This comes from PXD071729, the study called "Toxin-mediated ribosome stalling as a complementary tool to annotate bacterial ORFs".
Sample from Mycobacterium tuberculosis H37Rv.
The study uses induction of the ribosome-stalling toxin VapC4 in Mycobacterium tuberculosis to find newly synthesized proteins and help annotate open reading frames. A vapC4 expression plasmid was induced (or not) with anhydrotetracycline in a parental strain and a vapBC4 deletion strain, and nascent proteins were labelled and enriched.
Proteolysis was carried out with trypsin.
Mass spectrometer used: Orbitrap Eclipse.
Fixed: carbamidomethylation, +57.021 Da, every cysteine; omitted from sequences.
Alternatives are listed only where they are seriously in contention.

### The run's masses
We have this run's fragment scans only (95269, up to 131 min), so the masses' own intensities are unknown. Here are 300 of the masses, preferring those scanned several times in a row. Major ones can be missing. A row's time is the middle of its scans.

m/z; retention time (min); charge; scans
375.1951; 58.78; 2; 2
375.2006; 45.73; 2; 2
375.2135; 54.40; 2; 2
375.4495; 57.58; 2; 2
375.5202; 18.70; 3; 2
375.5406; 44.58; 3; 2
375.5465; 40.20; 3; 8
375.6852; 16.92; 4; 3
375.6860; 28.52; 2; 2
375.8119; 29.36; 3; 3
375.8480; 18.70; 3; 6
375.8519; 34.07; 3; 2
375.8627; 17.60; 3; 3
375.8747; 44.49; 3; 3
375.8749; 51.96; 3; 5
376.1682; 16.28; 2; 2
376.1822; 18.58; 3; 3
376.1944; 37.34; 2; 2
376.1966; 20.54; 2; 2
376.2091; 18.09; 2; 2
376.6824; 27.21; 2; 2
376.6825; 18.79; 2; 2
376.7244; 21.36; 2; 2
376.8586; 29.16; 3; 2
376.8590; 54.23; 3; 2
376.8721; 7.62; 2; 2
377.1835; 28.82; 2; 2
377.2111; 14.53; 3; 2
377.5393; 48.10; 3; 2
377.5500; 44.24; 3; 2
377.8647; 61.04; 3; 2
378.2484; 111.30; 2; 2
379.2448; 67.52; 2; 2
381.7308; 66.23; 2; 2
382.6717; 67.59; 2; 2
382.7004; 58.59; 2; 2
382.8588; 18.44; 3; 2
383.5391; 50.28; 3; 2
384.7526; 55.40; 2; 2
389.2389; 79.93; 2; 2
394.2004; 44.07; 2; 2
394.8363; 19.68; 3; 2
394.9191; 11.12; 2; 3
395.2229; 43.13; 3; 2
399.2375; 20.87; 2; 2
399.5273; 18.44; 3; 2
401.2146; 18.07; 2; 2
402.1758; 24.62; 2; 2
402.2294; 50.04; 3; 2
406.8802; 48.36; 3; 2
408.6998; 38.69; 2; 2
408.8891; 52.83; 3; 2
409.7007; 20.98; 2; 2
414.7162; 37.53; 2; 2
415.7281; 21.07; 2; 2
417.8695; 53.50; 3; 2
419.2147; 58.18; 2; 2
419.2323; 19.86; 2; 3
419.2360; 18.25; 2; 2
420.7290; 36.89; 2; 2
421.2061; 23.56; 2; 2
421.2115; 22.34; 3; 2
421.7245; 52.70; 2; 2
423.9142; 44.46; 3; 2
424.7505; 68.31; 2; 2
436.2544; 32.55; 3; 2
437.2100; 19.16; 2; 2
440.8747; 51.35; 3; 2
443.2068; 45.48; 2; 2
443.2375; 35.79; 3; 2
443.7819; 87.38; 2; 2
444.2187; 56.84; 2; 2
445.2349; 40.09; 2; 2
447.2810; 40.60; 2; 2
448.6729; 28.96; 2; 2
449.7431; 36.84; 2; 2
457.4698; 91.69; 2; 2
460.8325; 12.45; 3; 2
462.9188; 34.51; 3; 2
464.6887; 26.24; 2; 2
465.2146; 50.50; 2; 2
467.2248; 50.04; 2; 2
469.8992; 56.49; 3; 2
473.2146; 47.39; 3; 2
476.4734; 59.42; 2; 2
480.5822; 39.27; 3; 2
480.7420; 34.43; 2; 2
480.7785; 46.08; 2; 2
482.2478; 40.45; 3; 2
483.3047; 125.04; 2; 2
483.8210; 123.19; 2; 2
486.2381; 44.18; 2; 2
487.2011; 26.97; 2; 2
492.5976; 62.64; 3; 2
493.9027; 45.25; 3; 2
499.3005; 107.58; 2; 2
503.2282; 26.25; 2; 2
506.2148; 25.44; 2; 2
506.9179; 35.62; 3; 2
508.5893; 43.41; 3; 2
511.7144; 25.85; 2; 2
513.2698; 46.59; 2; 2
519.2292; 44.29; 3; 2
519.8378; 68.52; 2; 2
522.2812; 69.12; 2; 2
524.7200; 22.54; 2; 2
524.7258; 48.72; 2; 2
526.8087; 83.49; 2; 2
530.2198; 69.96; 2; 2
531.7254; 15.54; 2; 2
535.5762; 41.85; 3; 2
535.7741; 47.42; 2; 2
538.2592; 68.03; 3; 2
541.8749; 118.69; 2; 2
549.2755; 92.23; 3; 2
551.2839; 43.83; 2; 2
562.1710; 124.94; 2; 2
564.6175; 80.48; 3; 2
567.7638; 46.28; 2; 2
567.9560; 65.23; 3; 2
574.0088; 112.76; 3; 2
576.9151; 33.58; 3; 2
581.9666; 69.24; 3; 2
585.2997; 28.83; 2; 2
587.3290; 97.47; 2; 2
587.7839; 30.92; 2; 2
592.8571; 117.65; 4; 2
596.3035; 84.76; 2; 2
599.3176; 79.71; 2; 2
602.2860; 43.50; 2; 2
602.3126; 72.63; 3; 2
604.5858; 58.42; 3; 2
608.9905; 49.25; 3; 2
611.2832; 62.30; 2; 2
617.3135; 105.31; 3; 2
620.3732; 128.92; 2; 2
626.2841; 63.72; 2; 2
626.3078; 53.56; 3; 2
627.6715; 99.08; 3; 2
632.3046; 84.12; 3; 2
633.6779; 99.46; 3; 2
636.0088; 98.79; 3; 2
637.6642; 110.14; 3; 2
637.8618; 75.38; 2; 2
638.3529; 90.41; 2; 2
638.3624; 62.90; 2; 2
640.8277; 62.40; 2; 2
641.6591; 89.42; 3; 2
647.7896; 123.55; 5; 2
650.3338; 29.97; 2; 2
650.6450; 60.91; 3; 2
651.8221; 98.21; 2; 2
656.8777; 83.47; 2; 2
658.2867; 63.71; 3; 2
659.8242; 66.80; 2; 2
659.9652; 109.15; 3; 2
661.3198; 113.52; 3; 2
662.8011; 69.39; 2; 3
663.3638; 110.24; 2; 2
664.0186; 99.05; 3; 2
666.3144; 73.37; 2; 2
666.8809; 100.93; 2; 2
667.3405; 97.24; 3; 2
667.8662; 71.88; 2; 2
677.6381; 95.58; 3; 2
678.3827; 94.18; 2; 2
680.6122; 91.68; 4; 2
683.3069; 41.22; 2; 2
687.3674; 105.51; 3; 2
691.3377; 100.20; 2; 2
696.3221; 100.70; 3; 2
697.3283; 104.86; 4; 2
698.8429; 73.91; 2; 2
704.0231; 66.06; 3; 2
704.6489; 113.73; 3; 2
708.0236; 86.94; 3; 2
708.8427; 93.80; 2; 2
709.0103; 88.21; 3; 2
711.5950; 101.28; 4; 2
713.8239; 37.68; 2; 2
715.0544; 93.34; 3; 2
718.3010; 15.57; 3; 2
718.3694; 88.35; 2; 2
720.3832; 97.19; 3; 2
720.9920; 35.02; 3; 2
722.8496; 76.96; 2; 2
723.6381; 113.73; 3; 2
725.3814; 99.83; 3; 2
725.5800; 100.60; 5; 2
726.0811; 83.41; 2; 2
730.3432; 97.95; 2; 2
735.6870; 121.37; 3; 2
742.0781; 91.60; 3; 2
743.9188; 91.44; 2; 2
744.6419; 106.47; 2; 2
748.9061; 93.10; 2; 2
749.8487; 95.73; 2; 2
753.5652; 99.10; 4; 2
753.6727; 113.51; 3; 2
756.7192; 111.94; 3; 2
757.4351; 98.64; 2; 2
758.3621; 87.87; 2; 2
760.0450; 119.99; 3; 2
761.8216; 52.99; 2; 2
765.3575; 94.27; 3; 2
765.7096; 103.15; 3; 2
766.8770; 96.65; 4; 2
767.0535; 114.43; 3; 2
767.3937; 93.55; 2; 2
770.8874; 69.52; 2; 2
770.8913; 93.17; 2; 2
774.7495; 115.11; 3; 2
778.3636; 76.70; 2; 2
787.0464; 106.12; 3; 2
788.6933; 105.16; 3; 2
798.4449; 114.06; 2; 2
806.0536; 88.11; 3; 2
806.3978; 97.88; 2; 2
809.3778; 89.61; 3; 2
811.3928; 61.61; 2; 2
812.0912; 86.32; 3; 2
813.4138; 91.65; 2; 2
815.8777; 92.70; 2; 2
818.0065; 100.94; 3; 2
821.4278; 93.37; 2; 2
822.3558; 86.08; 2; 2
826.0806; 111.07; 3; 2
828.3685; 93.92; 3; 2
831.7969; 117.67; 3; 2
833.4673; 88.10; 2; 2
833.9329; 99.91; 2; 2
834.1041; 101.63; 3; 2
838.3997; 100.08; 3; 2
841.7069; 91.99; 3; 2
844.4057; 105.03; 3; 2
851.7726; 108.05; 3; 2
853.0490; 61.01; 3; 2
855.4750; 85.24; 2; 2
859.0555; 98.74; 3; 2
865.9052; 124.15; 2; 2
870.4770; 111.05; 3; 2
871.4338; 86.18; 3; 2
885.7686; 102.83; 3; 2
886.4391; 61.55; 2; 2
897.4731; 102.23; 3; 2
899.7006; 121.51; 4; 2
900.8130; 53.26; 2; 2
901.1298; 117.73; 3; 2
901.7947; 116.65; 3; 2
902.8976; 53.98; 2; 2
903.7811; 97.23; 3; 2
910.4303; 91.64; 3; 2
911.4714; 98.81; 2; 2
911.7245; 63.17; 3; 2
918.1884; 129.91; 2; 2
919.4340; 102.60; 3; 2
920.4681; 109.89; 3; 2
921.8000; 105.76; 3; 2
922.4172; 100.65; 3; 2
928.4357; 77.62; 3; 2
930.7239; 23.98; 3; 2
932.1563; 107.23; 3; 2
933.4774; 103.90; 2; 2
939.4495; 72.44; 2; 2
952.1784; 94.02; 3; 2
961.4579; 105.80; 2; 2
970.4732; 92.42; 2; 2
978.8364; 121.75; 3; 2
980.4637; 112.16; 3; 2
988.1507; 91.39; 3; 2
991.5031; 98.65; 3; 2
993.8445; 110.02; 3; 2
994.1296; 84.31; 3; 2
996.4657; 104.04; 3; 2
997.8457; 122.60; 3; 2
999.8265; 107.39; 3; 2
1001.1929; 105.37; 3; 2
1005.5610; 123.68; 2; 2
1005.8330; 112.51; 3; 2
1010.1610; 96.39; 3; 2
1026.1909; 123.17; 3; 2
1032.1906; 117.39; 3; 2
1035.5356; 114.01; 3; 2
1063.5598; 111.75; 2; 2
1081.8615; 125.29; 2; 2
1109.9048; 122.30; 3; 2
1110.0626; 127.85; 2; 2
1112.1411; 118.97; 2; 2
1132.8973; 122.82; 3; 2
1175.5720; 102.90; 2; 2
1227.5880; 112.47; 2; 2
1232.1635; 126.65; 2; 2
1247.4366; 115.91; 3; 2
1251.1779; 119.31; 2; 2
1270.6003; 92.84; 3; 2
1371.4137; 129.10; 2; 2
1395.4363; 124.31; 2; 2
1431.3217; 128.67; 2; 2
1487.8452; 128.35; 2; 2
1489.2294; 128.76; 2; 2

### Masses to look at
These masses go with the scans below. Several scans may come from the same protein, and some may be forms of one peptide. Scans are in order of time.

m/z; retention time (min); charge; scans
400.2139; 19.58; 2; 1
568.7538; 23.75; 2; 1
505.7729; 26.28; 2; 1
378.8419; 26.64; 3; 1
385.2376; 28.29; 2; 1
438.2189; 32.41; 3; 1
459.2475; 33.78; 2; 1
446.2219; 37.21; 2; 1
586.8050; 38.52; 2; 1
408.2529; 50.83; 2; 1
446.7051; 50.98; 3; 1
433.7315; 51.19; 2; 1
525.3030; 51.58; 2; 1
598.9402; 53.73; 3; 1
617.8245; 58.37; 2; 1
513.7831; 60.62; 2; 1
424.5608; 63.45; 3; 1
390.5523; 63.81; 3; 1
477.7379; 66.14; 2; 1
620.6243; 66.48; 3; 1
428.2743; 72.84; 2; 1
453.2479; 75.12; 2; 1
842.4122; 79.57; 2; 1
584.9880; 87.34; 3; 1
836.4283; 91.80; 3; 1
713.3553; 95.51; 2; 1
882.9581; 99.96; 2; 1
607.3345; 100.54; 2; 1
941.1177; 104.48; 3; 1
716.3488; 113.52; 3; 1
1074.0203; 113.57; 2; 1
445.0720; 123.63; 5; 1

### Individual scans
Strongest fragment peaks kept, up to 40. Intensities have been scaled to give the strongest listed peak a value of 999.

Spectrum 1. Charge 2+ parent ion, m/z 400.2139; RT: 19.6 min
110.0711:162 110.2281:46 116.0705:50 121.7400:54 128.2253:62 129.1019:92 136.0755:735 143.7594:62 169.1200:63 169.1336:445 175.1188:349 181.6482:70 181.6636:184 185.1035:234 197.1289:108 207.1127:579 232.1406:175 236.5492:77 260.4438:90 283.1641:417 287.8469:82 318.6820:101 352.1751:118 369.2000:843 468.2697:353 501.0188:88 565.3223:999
Matched peaks:
y1 175.1188
y2 232.1406
y3 369.2000
y4 468.2697
y5 565.3223
y5 2+ 283.1641
y6 2+ 318.6820
y3-NH3 352.1751
a2 207.1127
PV-CO internal 169.1336
PV internal 197.1289
immonium H 110.0711
immonium Y 136.0755
Sequence: YAPVHGR - firm, 99%
From: Transcriptional regulator BlaI (blaI, P9WMJ5)

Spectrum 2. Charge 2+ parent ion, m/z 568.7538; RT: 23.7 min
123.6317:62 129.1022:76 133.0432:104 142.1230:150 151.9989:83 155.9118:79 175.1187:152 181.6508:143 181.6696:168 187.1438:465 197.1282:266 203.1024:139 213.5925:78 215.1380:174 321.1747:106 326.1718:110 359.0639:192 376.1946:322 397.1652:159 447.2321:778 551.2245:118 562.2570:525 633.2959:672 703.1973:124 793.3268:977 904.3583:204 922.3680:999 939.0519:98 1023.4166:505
Matched peaks:
y1 175.1187
y4 376.1946
y5 447.2321
y6 562.2570
y7 633.2959
y8 793.3268
y8 2+ 397.1652
y9 922.3680
y10 1023.4166
b2 215.1380
y9-H2O 904.3583
b2-H2O 197.1282
b3-H2O 326.1718
a2 187.1438
immonium C(cam) 133.0432
Sequence: ITECADAGSGR - firm, 99%
From: Lon N-terminal domain-containing protein (Rv0434, P96280)

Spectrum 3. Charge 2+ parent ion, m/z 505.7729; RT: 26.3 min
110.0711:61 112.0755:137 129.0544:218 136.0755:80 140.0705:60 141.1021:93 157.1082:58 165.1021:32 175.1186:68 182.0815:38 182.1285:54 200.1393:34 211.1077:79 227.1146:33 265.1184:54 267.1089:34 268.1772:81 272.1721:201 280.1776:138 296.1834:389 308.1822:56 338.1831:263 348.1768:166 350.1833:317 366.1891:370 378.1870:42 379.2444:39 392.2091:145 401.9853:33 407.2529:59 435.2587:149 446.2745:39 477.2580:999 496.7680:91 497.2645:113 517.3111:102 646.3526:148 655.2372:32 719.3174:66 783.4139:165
Matched peaks:
y1 175.1186
y4 446.2745
y5 517.3111
y6 646.3526
y7 783.4139
y7 2+ 392.2091
y1-H2O 157.1082
b2-NH3 211.1077
a2 200.1393
precursor-H2O 2+ 496.7680
precursor-NH3 2+ 497.2645
immonium H 110.0711
Sequence: QVHEALSAR - firm, 99%
From: Transcriptional regulator BlaI (blaI, P9WMJ5)

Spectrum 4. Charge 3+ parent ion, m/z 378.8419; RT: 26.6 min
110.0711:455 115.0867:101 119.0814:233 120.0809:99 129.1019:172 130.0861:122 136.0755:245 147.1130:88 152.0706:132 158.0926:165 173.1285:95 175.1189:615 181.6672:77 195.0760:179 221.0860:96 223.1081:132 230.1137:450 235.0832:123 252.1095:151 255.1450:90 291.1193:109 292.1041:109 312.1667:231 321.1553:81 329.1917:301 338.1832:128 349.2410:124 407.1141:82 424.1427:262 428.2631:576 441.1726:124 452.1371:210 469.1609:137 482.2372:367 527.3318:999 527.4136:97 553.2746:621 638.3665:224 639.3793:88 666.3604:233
Matched peaks:
y1 175.1189
y2 338.1832
y4 482.2372
y5 553.2746
y6 666.3604
b4 469.1609
b4 2+ 235.0832
y1-NH3 158.0926
y2-NH3 321.1553
b4-NH3 452.1371
immonium H 110.0711
immonium Y 136.0755
Sequence: CGNHLAGSYR - firm, 99%
From: Probable PhiRv1 integrase (Rv1586c, O06604)

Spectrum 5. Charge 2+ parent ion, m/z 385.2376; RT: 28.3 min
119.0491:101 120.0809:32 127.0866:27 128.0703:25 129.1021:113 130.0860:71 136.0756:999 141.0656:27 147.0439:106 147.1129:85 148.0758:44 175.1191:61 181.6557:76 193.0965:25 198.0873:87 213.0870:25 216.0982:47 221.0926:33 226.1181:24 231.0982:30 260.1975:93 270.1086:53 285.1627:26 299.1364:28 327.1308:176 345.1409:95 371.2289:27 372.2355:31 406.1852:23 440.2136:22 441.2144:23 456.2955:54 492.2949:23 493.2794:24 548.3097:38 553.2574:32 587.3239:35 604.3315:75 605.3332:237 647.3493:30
Matched peaks: none made
Sequence: unidentified

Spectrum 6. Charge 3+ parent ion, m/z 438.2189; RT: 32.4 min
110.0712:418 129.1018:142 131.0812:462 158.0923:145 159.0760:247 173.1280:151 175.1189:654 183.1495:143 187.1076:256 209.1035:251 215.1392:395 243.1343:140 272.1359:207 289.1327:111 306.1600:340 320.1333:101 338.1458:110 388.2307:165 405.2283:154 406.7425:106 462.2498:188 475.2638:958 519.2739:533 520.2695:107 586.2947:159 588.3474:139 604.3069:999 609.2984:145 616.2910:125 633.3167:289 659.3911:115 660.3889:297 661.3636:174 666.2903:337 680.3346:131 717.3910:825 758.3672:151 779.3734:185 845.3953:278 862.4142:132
Matched peaks:
y1 175.1189
y2 306.1600
y3 405.2283
y4 462.2498
y5 519.2739
y6 633.3167
y9 862.4142
b2 243.1343
b6 609.2984
b7 680.3346
y1-NH3 158.0923
y2-NH3 289.1327
y6-NH3 616.2910
y8-NH3 758.3672
y9-NH3 845.3953
a2 215.1392
EAH-H2O internal 320.1333
EAH internal 338.1458
immonium H 110.0712
Sequence: LEAHSAANGGVMR - firm, 99%
From: Glutathione hydrolase proenzyme (ggtA, A0ABD4PUR2)

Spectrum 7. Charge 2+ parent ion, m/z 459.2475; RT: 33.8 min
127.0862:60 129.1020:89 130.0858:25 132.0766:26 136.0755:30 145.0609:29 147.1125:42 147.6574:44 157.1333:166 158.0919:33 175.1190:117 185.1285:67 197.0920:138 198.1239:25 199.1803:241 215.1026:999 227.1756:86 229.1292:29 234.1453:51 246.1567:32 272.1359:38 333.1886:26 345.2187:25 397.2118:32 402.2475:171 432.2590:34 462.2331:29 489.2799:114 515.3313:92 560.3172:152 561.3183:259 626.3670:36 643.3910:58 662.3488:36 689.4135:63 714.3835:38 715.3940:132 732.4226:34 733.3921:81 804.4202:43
Matched peaks:
y1 175.1190
y2 246.1567
y4 402.2475
y5 515.3313
y6 643.3910
b2 145.0609
y1-NH3 158.0919
y2-NH3 229.1292
y6-NH3 626.3670
Sequence: SGEQLGVAR via the M+1 peak - firm, 99%
From: Probable PhiRv1 integrase (Rv1586c, O06604)

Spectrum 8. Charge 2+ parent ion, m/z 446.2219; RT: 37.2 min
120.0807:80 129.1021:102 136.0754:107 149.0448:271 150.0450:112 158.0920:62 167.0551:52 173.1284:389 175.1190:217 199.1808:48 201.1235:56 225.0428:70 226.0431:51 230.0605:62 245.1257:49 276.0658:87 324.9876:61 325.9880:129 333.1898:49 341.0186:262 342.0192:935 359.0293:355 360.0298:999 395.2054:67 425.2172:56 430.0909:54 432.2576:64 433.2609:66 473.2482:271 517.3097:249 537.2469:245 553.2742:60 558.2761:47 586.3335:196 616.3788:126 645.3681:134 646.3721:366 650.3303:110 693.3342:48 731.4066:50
Matched peaks:
y1 175.1190
y5 517.3097
y6 616.3788
y7 731.4066
b2 276.0658
y1-NH3 158.0920
Sequence: CDVGTLAR - good, 90%
From: Lon N-terminal domain-containing protein (Rv0434, P96280)

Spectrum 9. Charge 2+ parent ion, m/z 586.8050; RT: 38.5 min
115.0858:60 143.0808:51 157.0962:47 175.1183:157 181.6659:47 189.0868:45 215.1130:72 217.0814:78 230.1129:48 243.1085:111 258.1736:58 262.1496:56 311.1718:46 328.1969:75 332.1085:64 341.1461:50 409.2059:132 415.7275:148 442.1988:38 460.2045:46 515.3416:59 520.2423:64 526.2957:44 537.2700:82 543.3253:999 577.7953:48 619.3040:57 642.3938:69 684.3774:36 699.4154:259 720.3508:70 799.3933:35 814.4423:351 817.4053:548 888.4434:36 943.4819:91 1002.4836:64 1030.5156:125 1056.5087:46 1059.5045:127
Matched peaks:
y1 175.1183
y4 515.3416
y7 2+ 415.7275
y10 2+ 537.2700
b2 157.0962
y6-NH3 684.3774
y10-NH3 1056.5087
precursor-H2O 2+ 577.7953
Sequence: VGADEADALRR - good, 90%
From: Transcriptional regulator BlaI (blaI, P9WMJ5)
Looks chimeric with: LGGGAPTVEESR, 2+, precursor 586.80. Ions: y2 262.1496, y5 619.3040, y6 720.3508, y7 817.4053, y8 888.4434, y10 1002.4836, y11 1059.5045

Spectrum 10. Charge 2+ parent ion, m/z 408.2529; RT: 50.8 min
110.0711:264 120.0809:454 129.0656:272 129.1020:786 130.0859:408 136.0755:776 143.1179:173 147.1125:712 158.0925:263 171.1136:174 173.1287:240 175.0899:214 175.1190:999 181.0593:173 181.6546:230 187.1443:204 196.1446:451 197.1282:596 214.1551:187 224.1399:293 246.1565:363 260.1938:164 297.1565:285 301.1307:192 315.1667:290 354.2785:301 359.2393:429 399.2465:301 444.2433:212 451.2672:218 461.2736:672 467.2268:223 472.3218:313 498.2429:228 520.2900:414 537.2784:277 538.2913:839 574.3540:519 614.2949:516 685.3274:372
Matched peaks:
y1 147.1125
y2 260.1938
y4 461.2736
y5 574.3540
y1-H2O 129.1020
y1-NH3 130.0859
y4-NH3 444.2433
b2-H2O 224.1399
b4-H2O 451.2672
b5-H2O 538.2913
a2 214.1551
precursor-H2O 2+ 399.2465
INS-H2O internal 297.1565
INS internal 315.1667
Sequence: QLINSIK - good, 95%
From: Conserved protein (Rv1754c, O06790)

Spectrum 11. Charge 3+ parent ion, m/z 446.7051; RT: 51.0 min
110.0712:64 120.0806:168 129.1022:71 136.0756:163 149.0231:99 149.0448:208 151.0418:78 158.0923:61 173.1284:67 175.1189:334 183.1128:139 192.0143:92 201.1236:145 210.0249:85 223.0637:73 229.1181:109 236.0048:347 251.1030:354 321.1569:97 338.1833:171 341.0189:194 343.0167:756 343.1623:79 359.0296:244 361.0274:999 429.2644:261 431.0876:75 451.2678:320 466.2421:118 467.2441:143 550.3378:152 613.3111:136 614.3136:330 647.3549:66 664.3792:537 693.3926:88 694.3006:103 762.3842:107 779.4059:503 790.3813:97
Matched peaks: none made
Sequence: none found
A peptide near this m/z would explain some peaks: LDNVIYR, 2+, precursor 446.75. Ions: y1 175.1189, b2 229.1181, y2 338.1833, b3 343.1623, y3 451.2678, y4 550.3378, y5 664.3792, y6 779.4059

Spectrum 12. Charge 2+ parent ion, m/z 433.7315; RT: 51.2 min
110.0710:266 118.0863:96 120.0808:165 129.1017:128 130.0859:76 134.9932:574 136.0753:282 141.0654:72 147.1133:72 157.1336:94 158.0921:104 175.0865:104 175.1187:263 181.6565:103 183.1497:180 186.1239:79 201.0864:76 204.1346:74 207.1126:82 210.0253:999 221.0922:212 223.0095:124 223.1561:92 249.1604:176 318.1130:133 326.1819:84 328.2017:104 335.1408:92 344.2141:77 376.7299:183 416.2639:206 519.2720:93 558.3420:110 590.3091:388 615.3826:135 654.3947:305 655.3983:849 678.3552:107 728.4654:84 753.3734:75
Matched peaks:
y1 175.1187
y4 519.2720
y5 590.3091
y6 753.3734
y1-NH3 158.0921
a2 249.1604
immonium Y 136.0753
Sequence: LYALACR - firm, 98%
From: Lon N-terminal domain-containing protein (Rv0434, P96280)

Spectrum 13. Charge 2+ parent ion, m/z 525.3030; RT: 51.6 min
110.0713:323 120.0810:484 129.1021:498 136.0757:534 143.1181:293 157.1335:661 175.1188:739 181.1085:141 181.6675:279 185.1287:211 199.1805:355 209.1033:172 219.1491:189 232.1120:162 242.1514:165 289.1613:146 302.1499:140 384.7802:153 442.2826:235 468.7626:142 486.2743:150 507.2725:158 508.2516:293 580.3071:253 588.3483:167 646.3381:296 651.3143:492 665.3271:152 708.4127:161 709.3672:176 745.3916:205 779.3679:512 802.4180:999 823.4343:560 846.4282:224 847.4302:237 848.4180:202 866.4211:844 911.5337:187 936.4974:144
Matched peaks:
y1 175.1188
y4 580.3071
y5 708.4127
y6 823.4343
y7 936.4974
y7 2+ 468.7626
a2 199.1805
immonium Y 136.0757
Sequence: LLDKEYLR - firm, 99%
From: Glutathione hydrolase proenzyme (ggtA, A0ABD4PUR2)

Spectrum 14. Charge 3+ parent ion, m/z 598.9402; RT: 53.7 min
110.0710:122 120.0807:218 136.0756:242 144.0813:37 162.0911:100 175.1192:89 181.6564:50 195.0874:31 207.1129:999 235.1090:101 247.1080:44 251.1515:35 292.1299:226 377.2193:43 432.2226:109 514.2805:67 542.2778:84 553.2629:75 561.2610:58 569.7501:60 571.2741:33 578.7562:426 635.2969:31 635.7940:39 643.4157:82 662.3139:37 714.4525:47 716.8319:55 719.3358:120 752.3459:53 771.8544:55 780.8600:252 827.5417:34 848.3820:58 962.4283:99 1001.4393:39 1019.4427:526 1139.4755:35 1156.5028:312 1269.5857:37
Matched peaks:
y1 175.1192
y4 432.2226
y5 561.2610
y6 662.3139
y7 719.3358
y8 848.3820
y9 962.4283
y10 1019.4427
y11 1156.5028
y11 2+ 578.7562
y12 1269.5857
y12 2+ 635.2969
y13 2+ 716.8319
y14 2+ 752.3459
y15 2+ 780.8600
b2 235.1090
b3 292.1299
y10-H2O 1001.4393
y11-NH3 1139.4755
y11-H2O 2+ 569.7501
y15-H2O 2+ 771.8544
a2 207.1129
HG internal 195.0874
IH internal 251.1515
immonium H 110.0710
immonium F 120.0807
immonium Y 136.0756
y12 2+ isotope 635.7940
Sequence: SFGAYIHGNEGTEGAER - firm, 99%
From: Flavodoxin (Rv2771c, O33313)

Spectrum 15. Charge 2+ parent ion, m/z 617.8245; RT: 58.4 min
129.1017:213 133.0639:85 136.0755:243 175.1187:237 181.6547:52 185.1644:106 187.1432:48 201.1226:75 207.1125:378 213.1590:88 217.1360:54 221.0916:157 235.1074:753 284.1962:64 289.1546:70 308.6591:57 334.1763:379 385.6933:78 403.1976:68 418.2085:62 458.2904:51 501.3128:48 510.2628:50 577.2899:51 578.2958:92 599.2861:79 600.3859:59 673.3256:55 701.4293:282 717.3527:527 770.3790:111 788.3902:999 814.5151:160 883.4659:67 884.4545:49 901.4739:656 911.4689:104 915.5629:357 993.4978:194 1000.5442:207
Matched peaks:
y1 175.1187
y6 2+ 308.6591
y7 717.3527
y8 788.3902
y9 901.4739
y10 1000.5442
b2 235.1074
b3 334.1763
y8-H2O 770.3790
y8-H2O 2+ 385.6933
y9-H2O 883.4659
y9-NH3 884.4545
a2 207.1125
VL-CO internal 185.1644
VL internal 213.1590
AVL internal 284.1962
immonium Y 136.0755
Sequence: YAVLATPSAADR - firm, 99%
From: Lon N-terminal domain-containing protein (Rv0434, P96280)

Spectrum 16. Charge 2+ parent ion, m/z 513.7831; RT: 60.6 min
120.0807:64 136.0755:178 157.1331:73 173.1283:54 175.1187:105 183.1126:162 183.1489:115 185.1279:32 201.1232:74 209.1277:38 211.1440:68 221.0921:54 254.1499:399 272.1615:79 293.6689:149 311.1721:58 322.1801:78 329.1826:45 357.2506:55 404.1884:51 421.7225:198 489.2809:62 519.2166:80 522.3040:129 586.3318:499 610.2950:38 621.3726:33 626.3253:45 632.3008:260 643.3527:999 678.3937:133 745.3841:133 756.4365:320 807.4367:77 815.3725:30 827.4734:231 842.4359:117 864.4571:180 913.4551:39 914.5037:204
Matched peaks:
y1 175.1187
y3 404.1884
y4 519.2166
y5 632.3008
y6 745.3841
y7 842.4359
y7 2+ 421.7225
b2 185.1279
a2 157.1331
Sequence: LAPLLDNDR - firm, 99%
From: Trehalose synthase/amylase TreS (treS, P9WQ19)
Looks chimeric with: LSALGPGGLSR, 2+, precursor 514.30. Ions: b2 201.1232, b3 272.1615, y5 489.2809, y6 586.3318, y7 643.3527, y8 756.4365, y9 827.4734, y10 914.5037

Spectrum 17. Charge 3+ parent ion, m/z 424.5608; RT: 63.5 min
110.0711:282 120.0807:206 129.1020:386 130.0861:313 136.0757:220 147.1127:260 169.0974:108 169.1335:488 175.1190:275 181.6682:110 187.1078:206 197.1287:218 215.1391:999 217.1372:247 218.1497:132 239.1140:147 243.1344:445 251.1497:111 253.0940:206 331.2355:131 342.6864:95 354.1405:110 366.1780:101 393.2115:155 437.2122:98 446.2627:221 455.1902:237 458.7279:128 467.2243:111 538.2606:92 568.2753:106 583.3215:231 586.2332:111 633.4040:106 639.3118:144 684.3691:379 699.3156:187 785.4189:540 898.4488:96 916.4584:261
Matched peaks:
y1 147.1127
y2 218.1497
y3 331.2355
y4 446.2627
y5 583.3215
y6 684.3691
y6 2+ 342.6864
y7 785.4189
y7 2+ 393.2115
y8 916.4584
y8 2+ 458.7279
b2 243.1344
y1-H2O 129.1020
y1-NH3 130.0861
y8-H2O 898.4488
a2 215.1391
TH internal 239.1140
HD internal 253.0940
THD internal 354.1405
HDL internal 366.1780
HDLA internal 437.2122
TTHD internal 455.1902
THDL internal 467.2243
immonium H 110.0711
Sequence: IELMTTHDLAK - firm, 99%
From: Possible exported protein (Rv0633c, P96923)

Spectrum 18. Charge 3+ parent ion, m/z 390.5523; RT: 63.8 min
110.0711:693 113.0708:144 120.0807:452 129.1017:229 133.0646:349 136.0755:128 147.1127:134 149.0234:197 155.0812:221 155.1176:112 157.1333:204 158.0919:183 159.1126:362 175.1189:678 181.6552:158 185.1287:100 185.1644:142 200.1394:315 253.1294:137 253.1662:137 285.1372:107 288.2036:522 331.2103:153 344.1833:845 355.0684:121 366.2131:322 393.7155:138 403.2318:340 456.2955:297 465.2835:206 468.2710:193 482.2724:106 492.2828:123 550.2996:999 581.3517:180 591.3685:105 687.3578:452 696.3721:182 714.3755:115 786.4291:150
Matched peaks:
y1 175.1189
y3 403.2318
y4 550.2996
y5 687.3578
y5 2+ 344.1833
y6 786.4291
y6 2+ 393.7155
y1-NH3 158.0919
b3-H2O 253.1294
b4-H2O 366.2131
b5-H2O 465.2835
AL-CO internal 157.1333
AL internal 185.1287
HF internal 285.1372
immonium H 110.0711
immonium F 120.0807
Sequence: QAALVHFVER - firm, 99%
From: Transcriptional regulator BlaI (blaI, P9WMJ5)

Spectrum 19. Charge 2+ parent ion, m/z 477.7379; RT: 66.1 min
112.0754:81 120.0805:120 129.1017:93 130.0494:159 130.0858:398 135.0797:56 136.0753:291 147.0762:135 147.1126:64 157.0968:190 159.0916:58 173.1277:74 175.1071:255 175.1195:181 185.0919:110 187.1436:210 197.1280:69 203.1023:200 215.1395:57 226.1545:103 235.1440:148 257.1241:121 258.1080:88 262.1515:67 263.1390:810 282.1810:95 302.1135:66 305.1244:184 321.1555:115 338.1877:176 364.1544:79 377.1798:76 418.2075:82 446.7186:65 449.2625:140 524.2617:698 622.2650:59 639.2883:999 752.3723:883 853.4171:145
Matched peaks:
y1 175.1195
y3 524.2617
y4 639.2883
y5 752.3723
y6 853.4171
b2 203.1023
y2-NH3 321.1555
y4-NH3 622.2650
y6-H2O 2+ 418.2075
b2-H2O 185.0919
a2 175.1071
TI-CO internal 187.1436
TI-H2O internal 197.1280
TI internal 215.1395
DW internal 302.1135
immonium Y 136.0753
immonium W 159.0916
Sequence: TTIDWYR - firm, 99%
From: dTDP-glucose 4,6-dehydratase (rmlB, P9WN65)

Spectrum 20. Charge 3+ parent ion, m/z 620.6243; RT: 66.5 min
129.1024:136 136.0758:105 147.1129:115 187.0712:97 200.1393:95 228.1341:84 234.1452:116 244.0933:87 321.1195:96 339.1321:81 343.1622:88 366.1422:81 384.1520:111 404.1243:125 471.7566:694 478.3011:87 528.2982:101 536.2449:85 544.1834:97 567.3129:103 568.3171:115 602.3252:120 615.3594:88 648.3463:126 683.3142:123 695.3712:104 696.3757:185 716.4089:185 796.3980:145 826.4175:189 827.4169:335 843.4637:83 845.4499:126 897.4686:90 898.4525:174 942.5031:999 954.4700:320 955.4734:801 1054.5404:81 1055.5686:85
Matched peaks:
y1 147.1129
y4 478.3011
y5 615.3594
y6 716.4089
y7 845.4499
y8 942.5031
y8 2+ 471.7566
y9 2+ 528.2982
b2 187.0712
y1-H2O 129.1024
b4-H2O 384.1520
b5-H2O 544.1834
NCE internal 404.1243
PETHA internal 536.2449
PETHAF internal 683.3142
Sequence: EGTNCENLPETHAFLK - firm, 99%
From: Trehalose synthase/amylase TreS (treS, P9WQ19)
Looks chimeric with: ADVGAMQSFVSK, 2+, precursor 620.31. Ions: y2 234.1452, b4 343.1622, y5 567.3129, y6 695.3712, y7 826.4175, y9 954.4700

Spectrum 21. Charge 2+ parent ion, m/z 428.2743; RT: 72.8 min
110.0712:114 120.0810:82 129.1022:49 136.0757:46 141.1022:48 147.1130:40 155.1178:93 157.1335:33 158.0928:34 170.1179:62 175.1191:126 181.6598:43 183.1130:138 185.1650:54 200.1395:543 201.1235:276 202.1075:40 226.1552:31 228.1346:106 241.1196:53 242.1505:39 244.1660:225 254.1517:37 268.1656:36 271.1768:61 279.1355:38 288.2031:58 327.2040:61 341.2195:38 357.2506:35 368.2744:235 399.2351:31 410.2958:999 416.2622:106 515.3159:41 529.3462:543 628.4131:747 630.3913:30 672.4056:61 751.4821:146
Matched peaks:
y1 175.1191
y2 288.2031
y3 416.2622
y4 529.3462
y5 628.4131
b2 228.1346
b3 327.2040
y1-NH3 158.0928
y2-NH3 271.1768
y3-NH3 399.2351
a2 200.1395
LQ internal 242.1505
VLQ internal 341.2195
Sequence: NLVLQIR - firm, 99%
From: Transcriptional regulator BlaI (blaI, P9WMJ5)

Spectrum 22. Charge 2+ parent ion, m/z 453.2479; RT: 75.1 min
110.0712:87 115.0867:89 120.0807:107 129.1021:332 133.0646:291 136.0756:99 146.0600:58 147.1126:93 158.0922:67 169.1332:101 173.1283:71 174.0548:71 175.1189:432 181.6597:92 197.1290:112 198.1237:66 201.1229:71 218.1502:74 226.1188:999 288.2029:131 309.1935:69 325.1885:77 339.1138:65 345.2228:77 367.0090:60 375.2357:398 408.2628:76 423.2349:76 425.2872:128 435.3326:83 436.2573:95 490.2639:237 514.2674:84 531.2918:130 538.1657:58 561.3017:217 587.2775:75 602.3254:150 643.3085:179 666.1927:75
Matched peaks: none made
Sequence: no peptide assigned

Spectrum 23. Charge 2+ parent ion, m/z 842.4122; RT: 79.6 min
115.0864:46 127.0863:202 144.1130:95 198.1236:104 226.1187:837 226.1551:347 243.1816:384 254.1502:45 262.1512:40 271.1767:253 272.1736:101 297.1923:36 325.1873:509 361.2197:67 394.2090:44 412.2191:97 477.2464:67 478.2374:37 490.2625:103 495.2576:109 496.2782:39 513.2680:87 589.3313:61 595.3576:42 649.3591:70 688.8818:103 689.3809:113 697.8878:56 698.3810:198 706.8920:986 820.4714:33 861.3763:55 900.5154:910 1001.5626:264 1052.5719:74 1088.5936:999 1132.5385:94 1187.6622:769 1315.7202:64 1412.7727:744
Matched peaks:
y2 272.1736
y11 1132.5385
Sequence: AFGYLPGPNGPEPDPR - tentative, 60%
From: Probable PhiRv1 integrase (Rv1586c, O06604), if the peptide is right

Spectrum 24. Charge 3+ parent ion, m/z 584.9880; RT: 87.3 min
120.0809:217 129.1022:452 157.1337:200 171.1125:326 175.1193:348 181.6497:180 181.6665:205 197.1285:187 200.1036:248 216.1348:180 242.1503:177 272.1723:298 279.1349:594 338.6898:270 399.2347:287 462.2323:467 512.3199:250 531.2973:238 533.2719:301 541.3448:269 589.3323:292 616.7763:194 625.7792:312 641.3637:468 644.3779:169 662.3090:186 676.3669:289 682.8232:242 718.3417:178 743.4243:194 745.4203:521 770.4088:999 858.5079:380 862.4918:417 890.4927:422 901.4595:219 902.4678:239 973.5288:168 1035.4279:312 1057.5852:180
Matched peaks: none made
Sequence: none found
A peptide near this m/z would explain some peaks: RLEIEEMALSKEEDEASAER, 4+, precursor 584.53. Ions: y1 175.1193, b3 399.2347, y4 462.2323, b4 512.3199, y5 533.2719, b5 641.3637, y6 662.3090, b6 770.4088, y9 1035.4279

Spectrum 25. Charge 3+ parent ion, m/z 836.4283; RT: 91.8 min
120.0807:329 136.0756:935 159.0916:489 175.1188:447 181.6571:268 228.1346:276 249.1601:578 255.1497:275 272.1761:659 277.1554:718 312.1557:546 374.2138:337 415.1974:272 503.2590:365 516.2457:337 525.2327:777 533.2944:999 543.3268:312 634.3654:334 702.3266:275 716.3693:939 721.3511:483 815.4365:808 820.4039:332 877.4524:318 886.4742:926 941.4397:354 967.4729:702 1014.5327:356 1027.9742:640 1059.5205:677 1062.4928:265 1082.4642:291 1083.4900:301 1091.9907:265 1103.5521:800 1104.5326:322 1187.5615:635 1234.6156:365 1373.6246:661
Matched peaks:
y1 175.1188
y3 374.2138
y4 503.2590
y6 716.3693
y7 815.4365
y8 886.4742
y9 1014.5327
y11 1234.6156
y19 2+ 1059.5205
b2 277.1554
a2 249.1601
DPV internal 312.1557
PPSQD internal 525.2327
immonium Y 136.0756
Sequence: LYLPPSQDPVYGYQAVNVEAQR - good, 90%
From: Trehalose synthase/amylase TreS (treS, P9WQ19)

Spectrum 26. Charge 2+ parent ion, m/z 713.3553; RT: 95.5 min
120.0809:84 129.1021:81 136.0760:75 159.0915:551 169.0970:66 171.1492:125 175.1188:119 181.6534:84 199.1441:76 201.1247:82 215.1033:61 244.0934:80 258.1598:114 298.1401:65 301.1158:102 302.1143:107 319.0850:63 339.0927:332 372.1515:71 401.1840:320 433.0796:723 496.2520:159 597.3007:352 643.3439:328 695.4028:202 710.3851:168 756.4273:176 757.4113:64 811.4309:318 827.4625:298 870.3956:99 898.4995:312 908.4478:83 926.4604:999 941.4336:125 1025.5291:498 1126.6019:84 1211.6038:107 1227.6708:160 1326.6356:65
Matched peaks:
y1 175.1188
y4 496.2520
y5 597.3007
y6 710.3851
y7 811.4309
y8 926.4604
y9 1025.5291
y10 1211.6038
y11 1326.6356
b2 215.1033
b3 401.1840
y8-H2O 908.4478
DW internal 302.1143
immonium Y 136.0760
immonium W 159.0915
Sequence: VDWVDTITGTYR - firm, 99%
From: Glutathione hydrolase proenzyme (ggtA, A0ABD4PUR2)
Looks chimeric with: VVTDLAAIPEELR, 2+, precursor 713.40. Ions: b2 199.1441, y5 643.3439, y6 756.4273, y7 827.4625, y8 898.4995

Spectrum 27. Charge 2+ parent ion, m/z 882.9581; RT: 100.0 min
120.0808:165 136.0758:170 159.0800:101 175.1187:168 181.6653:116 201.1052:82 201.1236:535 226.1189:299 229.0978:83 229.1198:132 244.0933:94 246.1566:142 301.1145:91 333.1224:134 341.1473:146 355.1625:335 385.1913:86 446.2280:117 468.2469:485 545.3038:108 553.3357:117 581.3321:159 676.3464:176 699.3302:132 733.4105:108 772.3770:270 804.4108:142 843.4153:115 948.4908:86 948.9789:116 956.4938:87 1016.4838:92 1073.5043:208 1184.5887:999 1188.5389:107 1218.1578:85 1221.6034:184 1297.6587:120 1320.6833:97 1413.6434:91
Matched peaks:
y1 175.1187
y6 772.3770
y7 843.4153
y8 956.4938
y10 1184.5887
y11 1297.6587
b4 468.2469
b5 581.3321
a5 553.3357
APG internal 226.1189
PQE internal 355.1625
Sequence: LPQELPMLAPGQEWR - good, 90%
From: Possible exported protein (Rv0633c, P96923)

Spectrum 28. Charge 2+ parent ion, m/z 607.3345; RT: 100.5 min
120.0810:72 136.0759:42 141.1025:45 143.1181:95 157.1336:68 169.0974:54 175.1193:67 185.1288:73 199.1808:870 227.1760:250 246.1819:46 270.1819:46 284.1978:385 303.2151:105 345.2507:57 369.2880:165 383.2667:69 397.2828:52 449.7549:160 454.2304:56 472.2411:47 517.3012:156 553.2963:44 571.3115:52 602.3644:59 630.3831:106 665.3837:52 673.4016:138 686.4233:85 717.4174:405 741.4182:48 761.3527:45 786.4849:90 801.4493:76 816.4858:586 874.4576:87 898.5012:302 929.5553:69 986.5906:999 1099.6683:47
Matched peaks:
y1 175.1193
y6 686.4233
y7 801.4493
y8 898.5012
y8 2+ 449.7549
b2 185.1288
a2 157.1336
Sequence: LAMPDAVDLLR - good, 90%
From: Probable PhiRv1 integrase (Rv1586c, O06604)
Looks chimeric with: LIGIVSIGDVVK, 2+, precursor 606.88. Ions: b2 227.1760, y2 246.1819, b3 284.1978, y3 345.2507, b4 397.2828, y5 517.3012, y6 630.3831, y7 717.4174, y8 816.4858, y10 986.5906, y11 1099.6683

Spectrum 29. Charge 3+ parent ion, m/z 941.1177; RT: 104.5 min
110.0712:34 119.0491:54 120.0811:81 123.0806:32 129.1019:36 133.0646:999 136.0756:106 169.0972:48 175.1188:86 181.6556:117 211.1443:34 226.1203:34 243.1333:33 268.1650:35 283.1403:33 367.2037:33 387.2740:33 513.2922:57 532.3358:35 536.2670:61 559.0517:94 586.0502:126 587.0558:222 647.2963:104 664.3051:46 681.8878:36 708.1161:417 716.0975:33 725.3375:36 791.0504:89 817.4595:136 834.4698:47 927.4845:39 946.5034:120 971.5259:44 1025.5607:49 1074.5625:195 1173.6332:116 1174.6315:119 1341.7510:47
Matched peaks:
y1 175.1188
y3 387.2740
y7 817.4595
y8 946.5034
y9 1074.5625
y10 1173.6332
b5 647.2963
PAV internal 268.1650
NPA internal 283.1403
immonium H 110.0712
immonium F 120.0811
immonium Y 136.0756
y10 isotope 1174.6315
Sequence: FFSHQPDLN(deam)YDNPAVQEAMIDVIR via the M+1 peak - tentative, 50%; else FFSHQPDLNYDN(deam)PAVQEAMIDVIR via the M+1 peak - speculative, 35%
From: Trehalose synthase/amylase TreS (treS, P9WQ19)

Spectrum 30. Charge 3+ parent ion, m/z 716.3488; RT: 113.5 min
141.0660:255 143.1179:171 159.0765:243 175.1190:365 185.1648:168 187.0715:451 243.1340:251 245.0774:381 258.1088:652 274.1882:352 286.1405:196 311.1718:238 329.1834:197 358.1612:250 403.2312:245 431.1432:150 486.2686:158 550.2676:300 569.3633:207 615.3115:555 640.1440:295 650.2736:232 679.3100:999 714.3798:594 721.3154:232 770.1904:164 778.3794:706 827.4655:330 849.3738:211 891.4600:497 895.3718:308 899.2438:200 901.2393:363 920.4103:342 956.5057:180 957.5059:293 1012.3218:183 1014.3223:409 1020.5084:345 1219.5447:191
Matched peaks:
y1 175.1190
y6 650.2736
y7 721.3154
y8 849.3738
y9 920.4103
y12 1219.5447
b2 245.0774
b3 358.1612
Sequence: DELVAGLMVDALAQAEDSGSR - good, 90%
From: Transcriptional regulator BlaI (blaI, P9WMJ5)

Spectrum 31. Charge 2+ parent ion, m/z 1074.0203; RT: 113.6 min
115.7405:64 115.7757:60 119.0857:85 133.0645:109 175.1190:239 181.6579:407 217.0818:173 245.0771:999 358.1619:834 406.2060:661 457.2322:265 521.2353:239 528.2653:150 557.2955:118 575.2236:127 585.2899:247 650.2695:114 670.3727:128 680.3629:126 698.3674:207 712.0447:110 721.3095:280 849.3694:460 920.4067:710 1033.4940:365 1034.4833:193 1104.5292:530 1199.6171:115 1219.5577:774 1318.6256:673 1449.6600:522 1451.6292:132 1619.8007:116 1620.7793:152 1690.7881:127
The same neutral mass as scan 30, in a different charge state and at about the same time. The peaks in common include that scan's b2, b3, y1, y6, y7, y8, y9 and y12.
Matched peaks:
y1 175.1190
y4 406.2060
y5 521.2353
y6 650.2695
y7 721.3095
y8 849.3694
y9 920.4067
y10 1033.4940
y11 1104.5292
y12 1219.5577
y13 1318.6256
y14 1449.6600
y17 1690.7881
b2 245.0771
b3 358.1619
b4 457.2322
b5 528.2653
b6 585.2899
b7 698.3674
b7-H2O 680.3629
a2 217.0818
a6 557.2955
a7 670.3727
Sequence: DELVAGLMVDALAQAEDSGSR - firm, 99%
From: Transcriptional regulator BlaI (blaI, P9WMJ5)

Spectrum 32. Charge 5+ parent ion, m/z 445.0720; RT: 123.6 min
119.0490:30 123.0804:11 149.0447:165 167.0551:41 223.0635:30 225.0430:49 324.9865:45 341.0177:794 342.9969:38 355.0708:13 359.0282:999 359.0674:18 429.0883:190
Matched peaks: none made
Sequence: no peptide assigned

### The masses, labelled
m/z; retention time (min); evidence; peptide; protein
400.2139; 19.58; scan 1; YAPVHGR; blaI
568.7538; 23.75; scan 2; ITECADAGSGR; Lon N-terminal domain-containing protein (P96280)
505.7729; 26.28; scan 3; QVHEALSAR; blaI
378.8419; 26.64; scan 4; CGNHLAGSYR; Probable PhiRv1 integrase (O06604)
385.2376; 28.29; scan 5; not assigned; -
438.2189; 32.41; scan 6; LEAHSAANGGVMR; ggtA
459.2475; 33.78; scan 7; SGEQLGVAR via the M+1 peak; Probable PhiRv1 integrase (O06604)
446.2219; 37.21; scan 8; CDVGTLAR; Lon N-terminal domain-containing protein (P96280)
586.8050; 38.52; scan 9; VGADEADALRR; blaI
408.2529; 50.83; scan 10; QLINSIK; Conserved protein (O06790)
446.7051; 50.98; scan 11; not assigned; -
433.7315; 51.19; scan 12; LYALACR; Lon N-terminal domain-containing protein (P96280)
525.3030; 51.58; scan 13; LLDKEYLR; ggtA
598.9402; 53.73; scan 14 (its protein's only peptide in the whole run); SFGAYIHGNEGTEGAER; Flavodoxin (O33313) (rests on one peptide)
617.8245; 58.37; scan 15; YAVLATPSAADR; Lon N-terminal domain-containing protein (P96280)
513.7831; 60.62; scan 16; LAPLLDNDR; treS
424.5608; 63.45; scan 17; IELMTTHDLAK; Possible exported protein (P96923)
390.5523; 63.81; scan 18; QAALVHFVER; blaI
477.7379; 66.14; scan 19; TTIDWYR; rmlB
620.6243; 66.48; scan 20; EGTNCENLPETHAFLK; treS
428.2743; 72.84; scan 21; NLVLQIR; blaI
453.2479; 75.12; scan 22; not assigned; -
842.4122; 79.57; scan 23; AFGYLPGPNGPEPDPR (uncertain); Probable PhiRv1 integrase (O06604), if the peptide is right
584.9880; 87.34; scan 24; not assigned; -
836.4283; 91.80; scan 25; LYLPPSQDPVYGYQAVNVEAQR; treS
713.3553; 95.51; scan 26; VDWVDTITGTYR; ggtA
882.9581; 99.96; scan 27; LPQELPMLAPGQEWR; Possible exported protein (P96923)
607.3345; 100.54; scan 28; LAMPDAVDLLR; Probable PhiRv1 integrase (O06604)
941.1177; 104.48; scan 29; FFSHQPDLN(deam)YDNPAVQEAMIDVIR via the M+1 peak (uncertain); treS
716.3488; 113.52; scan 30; DELVAGLMVDALAQAEDSGSR; blaI
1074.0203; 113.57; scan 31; DELVAGLMVDALAQAEDSGSR; blaI
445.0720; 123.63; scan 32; not assigned; -

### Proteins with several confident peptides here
- Scans 1, 3, 9, 18, 21, 30 and 31: 6 peptides of Transcriptional regulator BlaI (blaI, P9WMJ5). These scans cover residues 29-37, 56-62 and 69-117 of its 138 residues.
- Scans 2, 8, 12 and 15: 4 peptides of Lon N-terminal domain-containing protein (Rv0434, P96280). These scans cover residues 66-84, 170-176 and 185-196 of its 217 residues.
- Scans 4, 7 and 28: 3 peptides of Probable PhiRv1 integrase (Rv1586c, O06604). These scans cover residues 20-28, 295-304 and 338-348 of its 469 residues. Scan 23 may belong here too.
- Scans 6, 13 and 26: 3 peptides of Glutathione hydrolase proenzyme (ggtA, A0ABD4PUR2). These scans cover residues 216-228, 237-248 and 318-325 of its 527 residues.
- Scans 16, 20, 25 and 29: 4 peptides of Trehalose synthase/amylase TreS (treS, P9WQ19). These scans cover residues 202-225, 247-262, 385-393 and 454-475 of its 601 residues.
- Scans 17 and 27: 2 peptides of Possible exported protein (Rv0633c, P96923). These scans cover residues 118-132 and 195-205 of its 279 residues.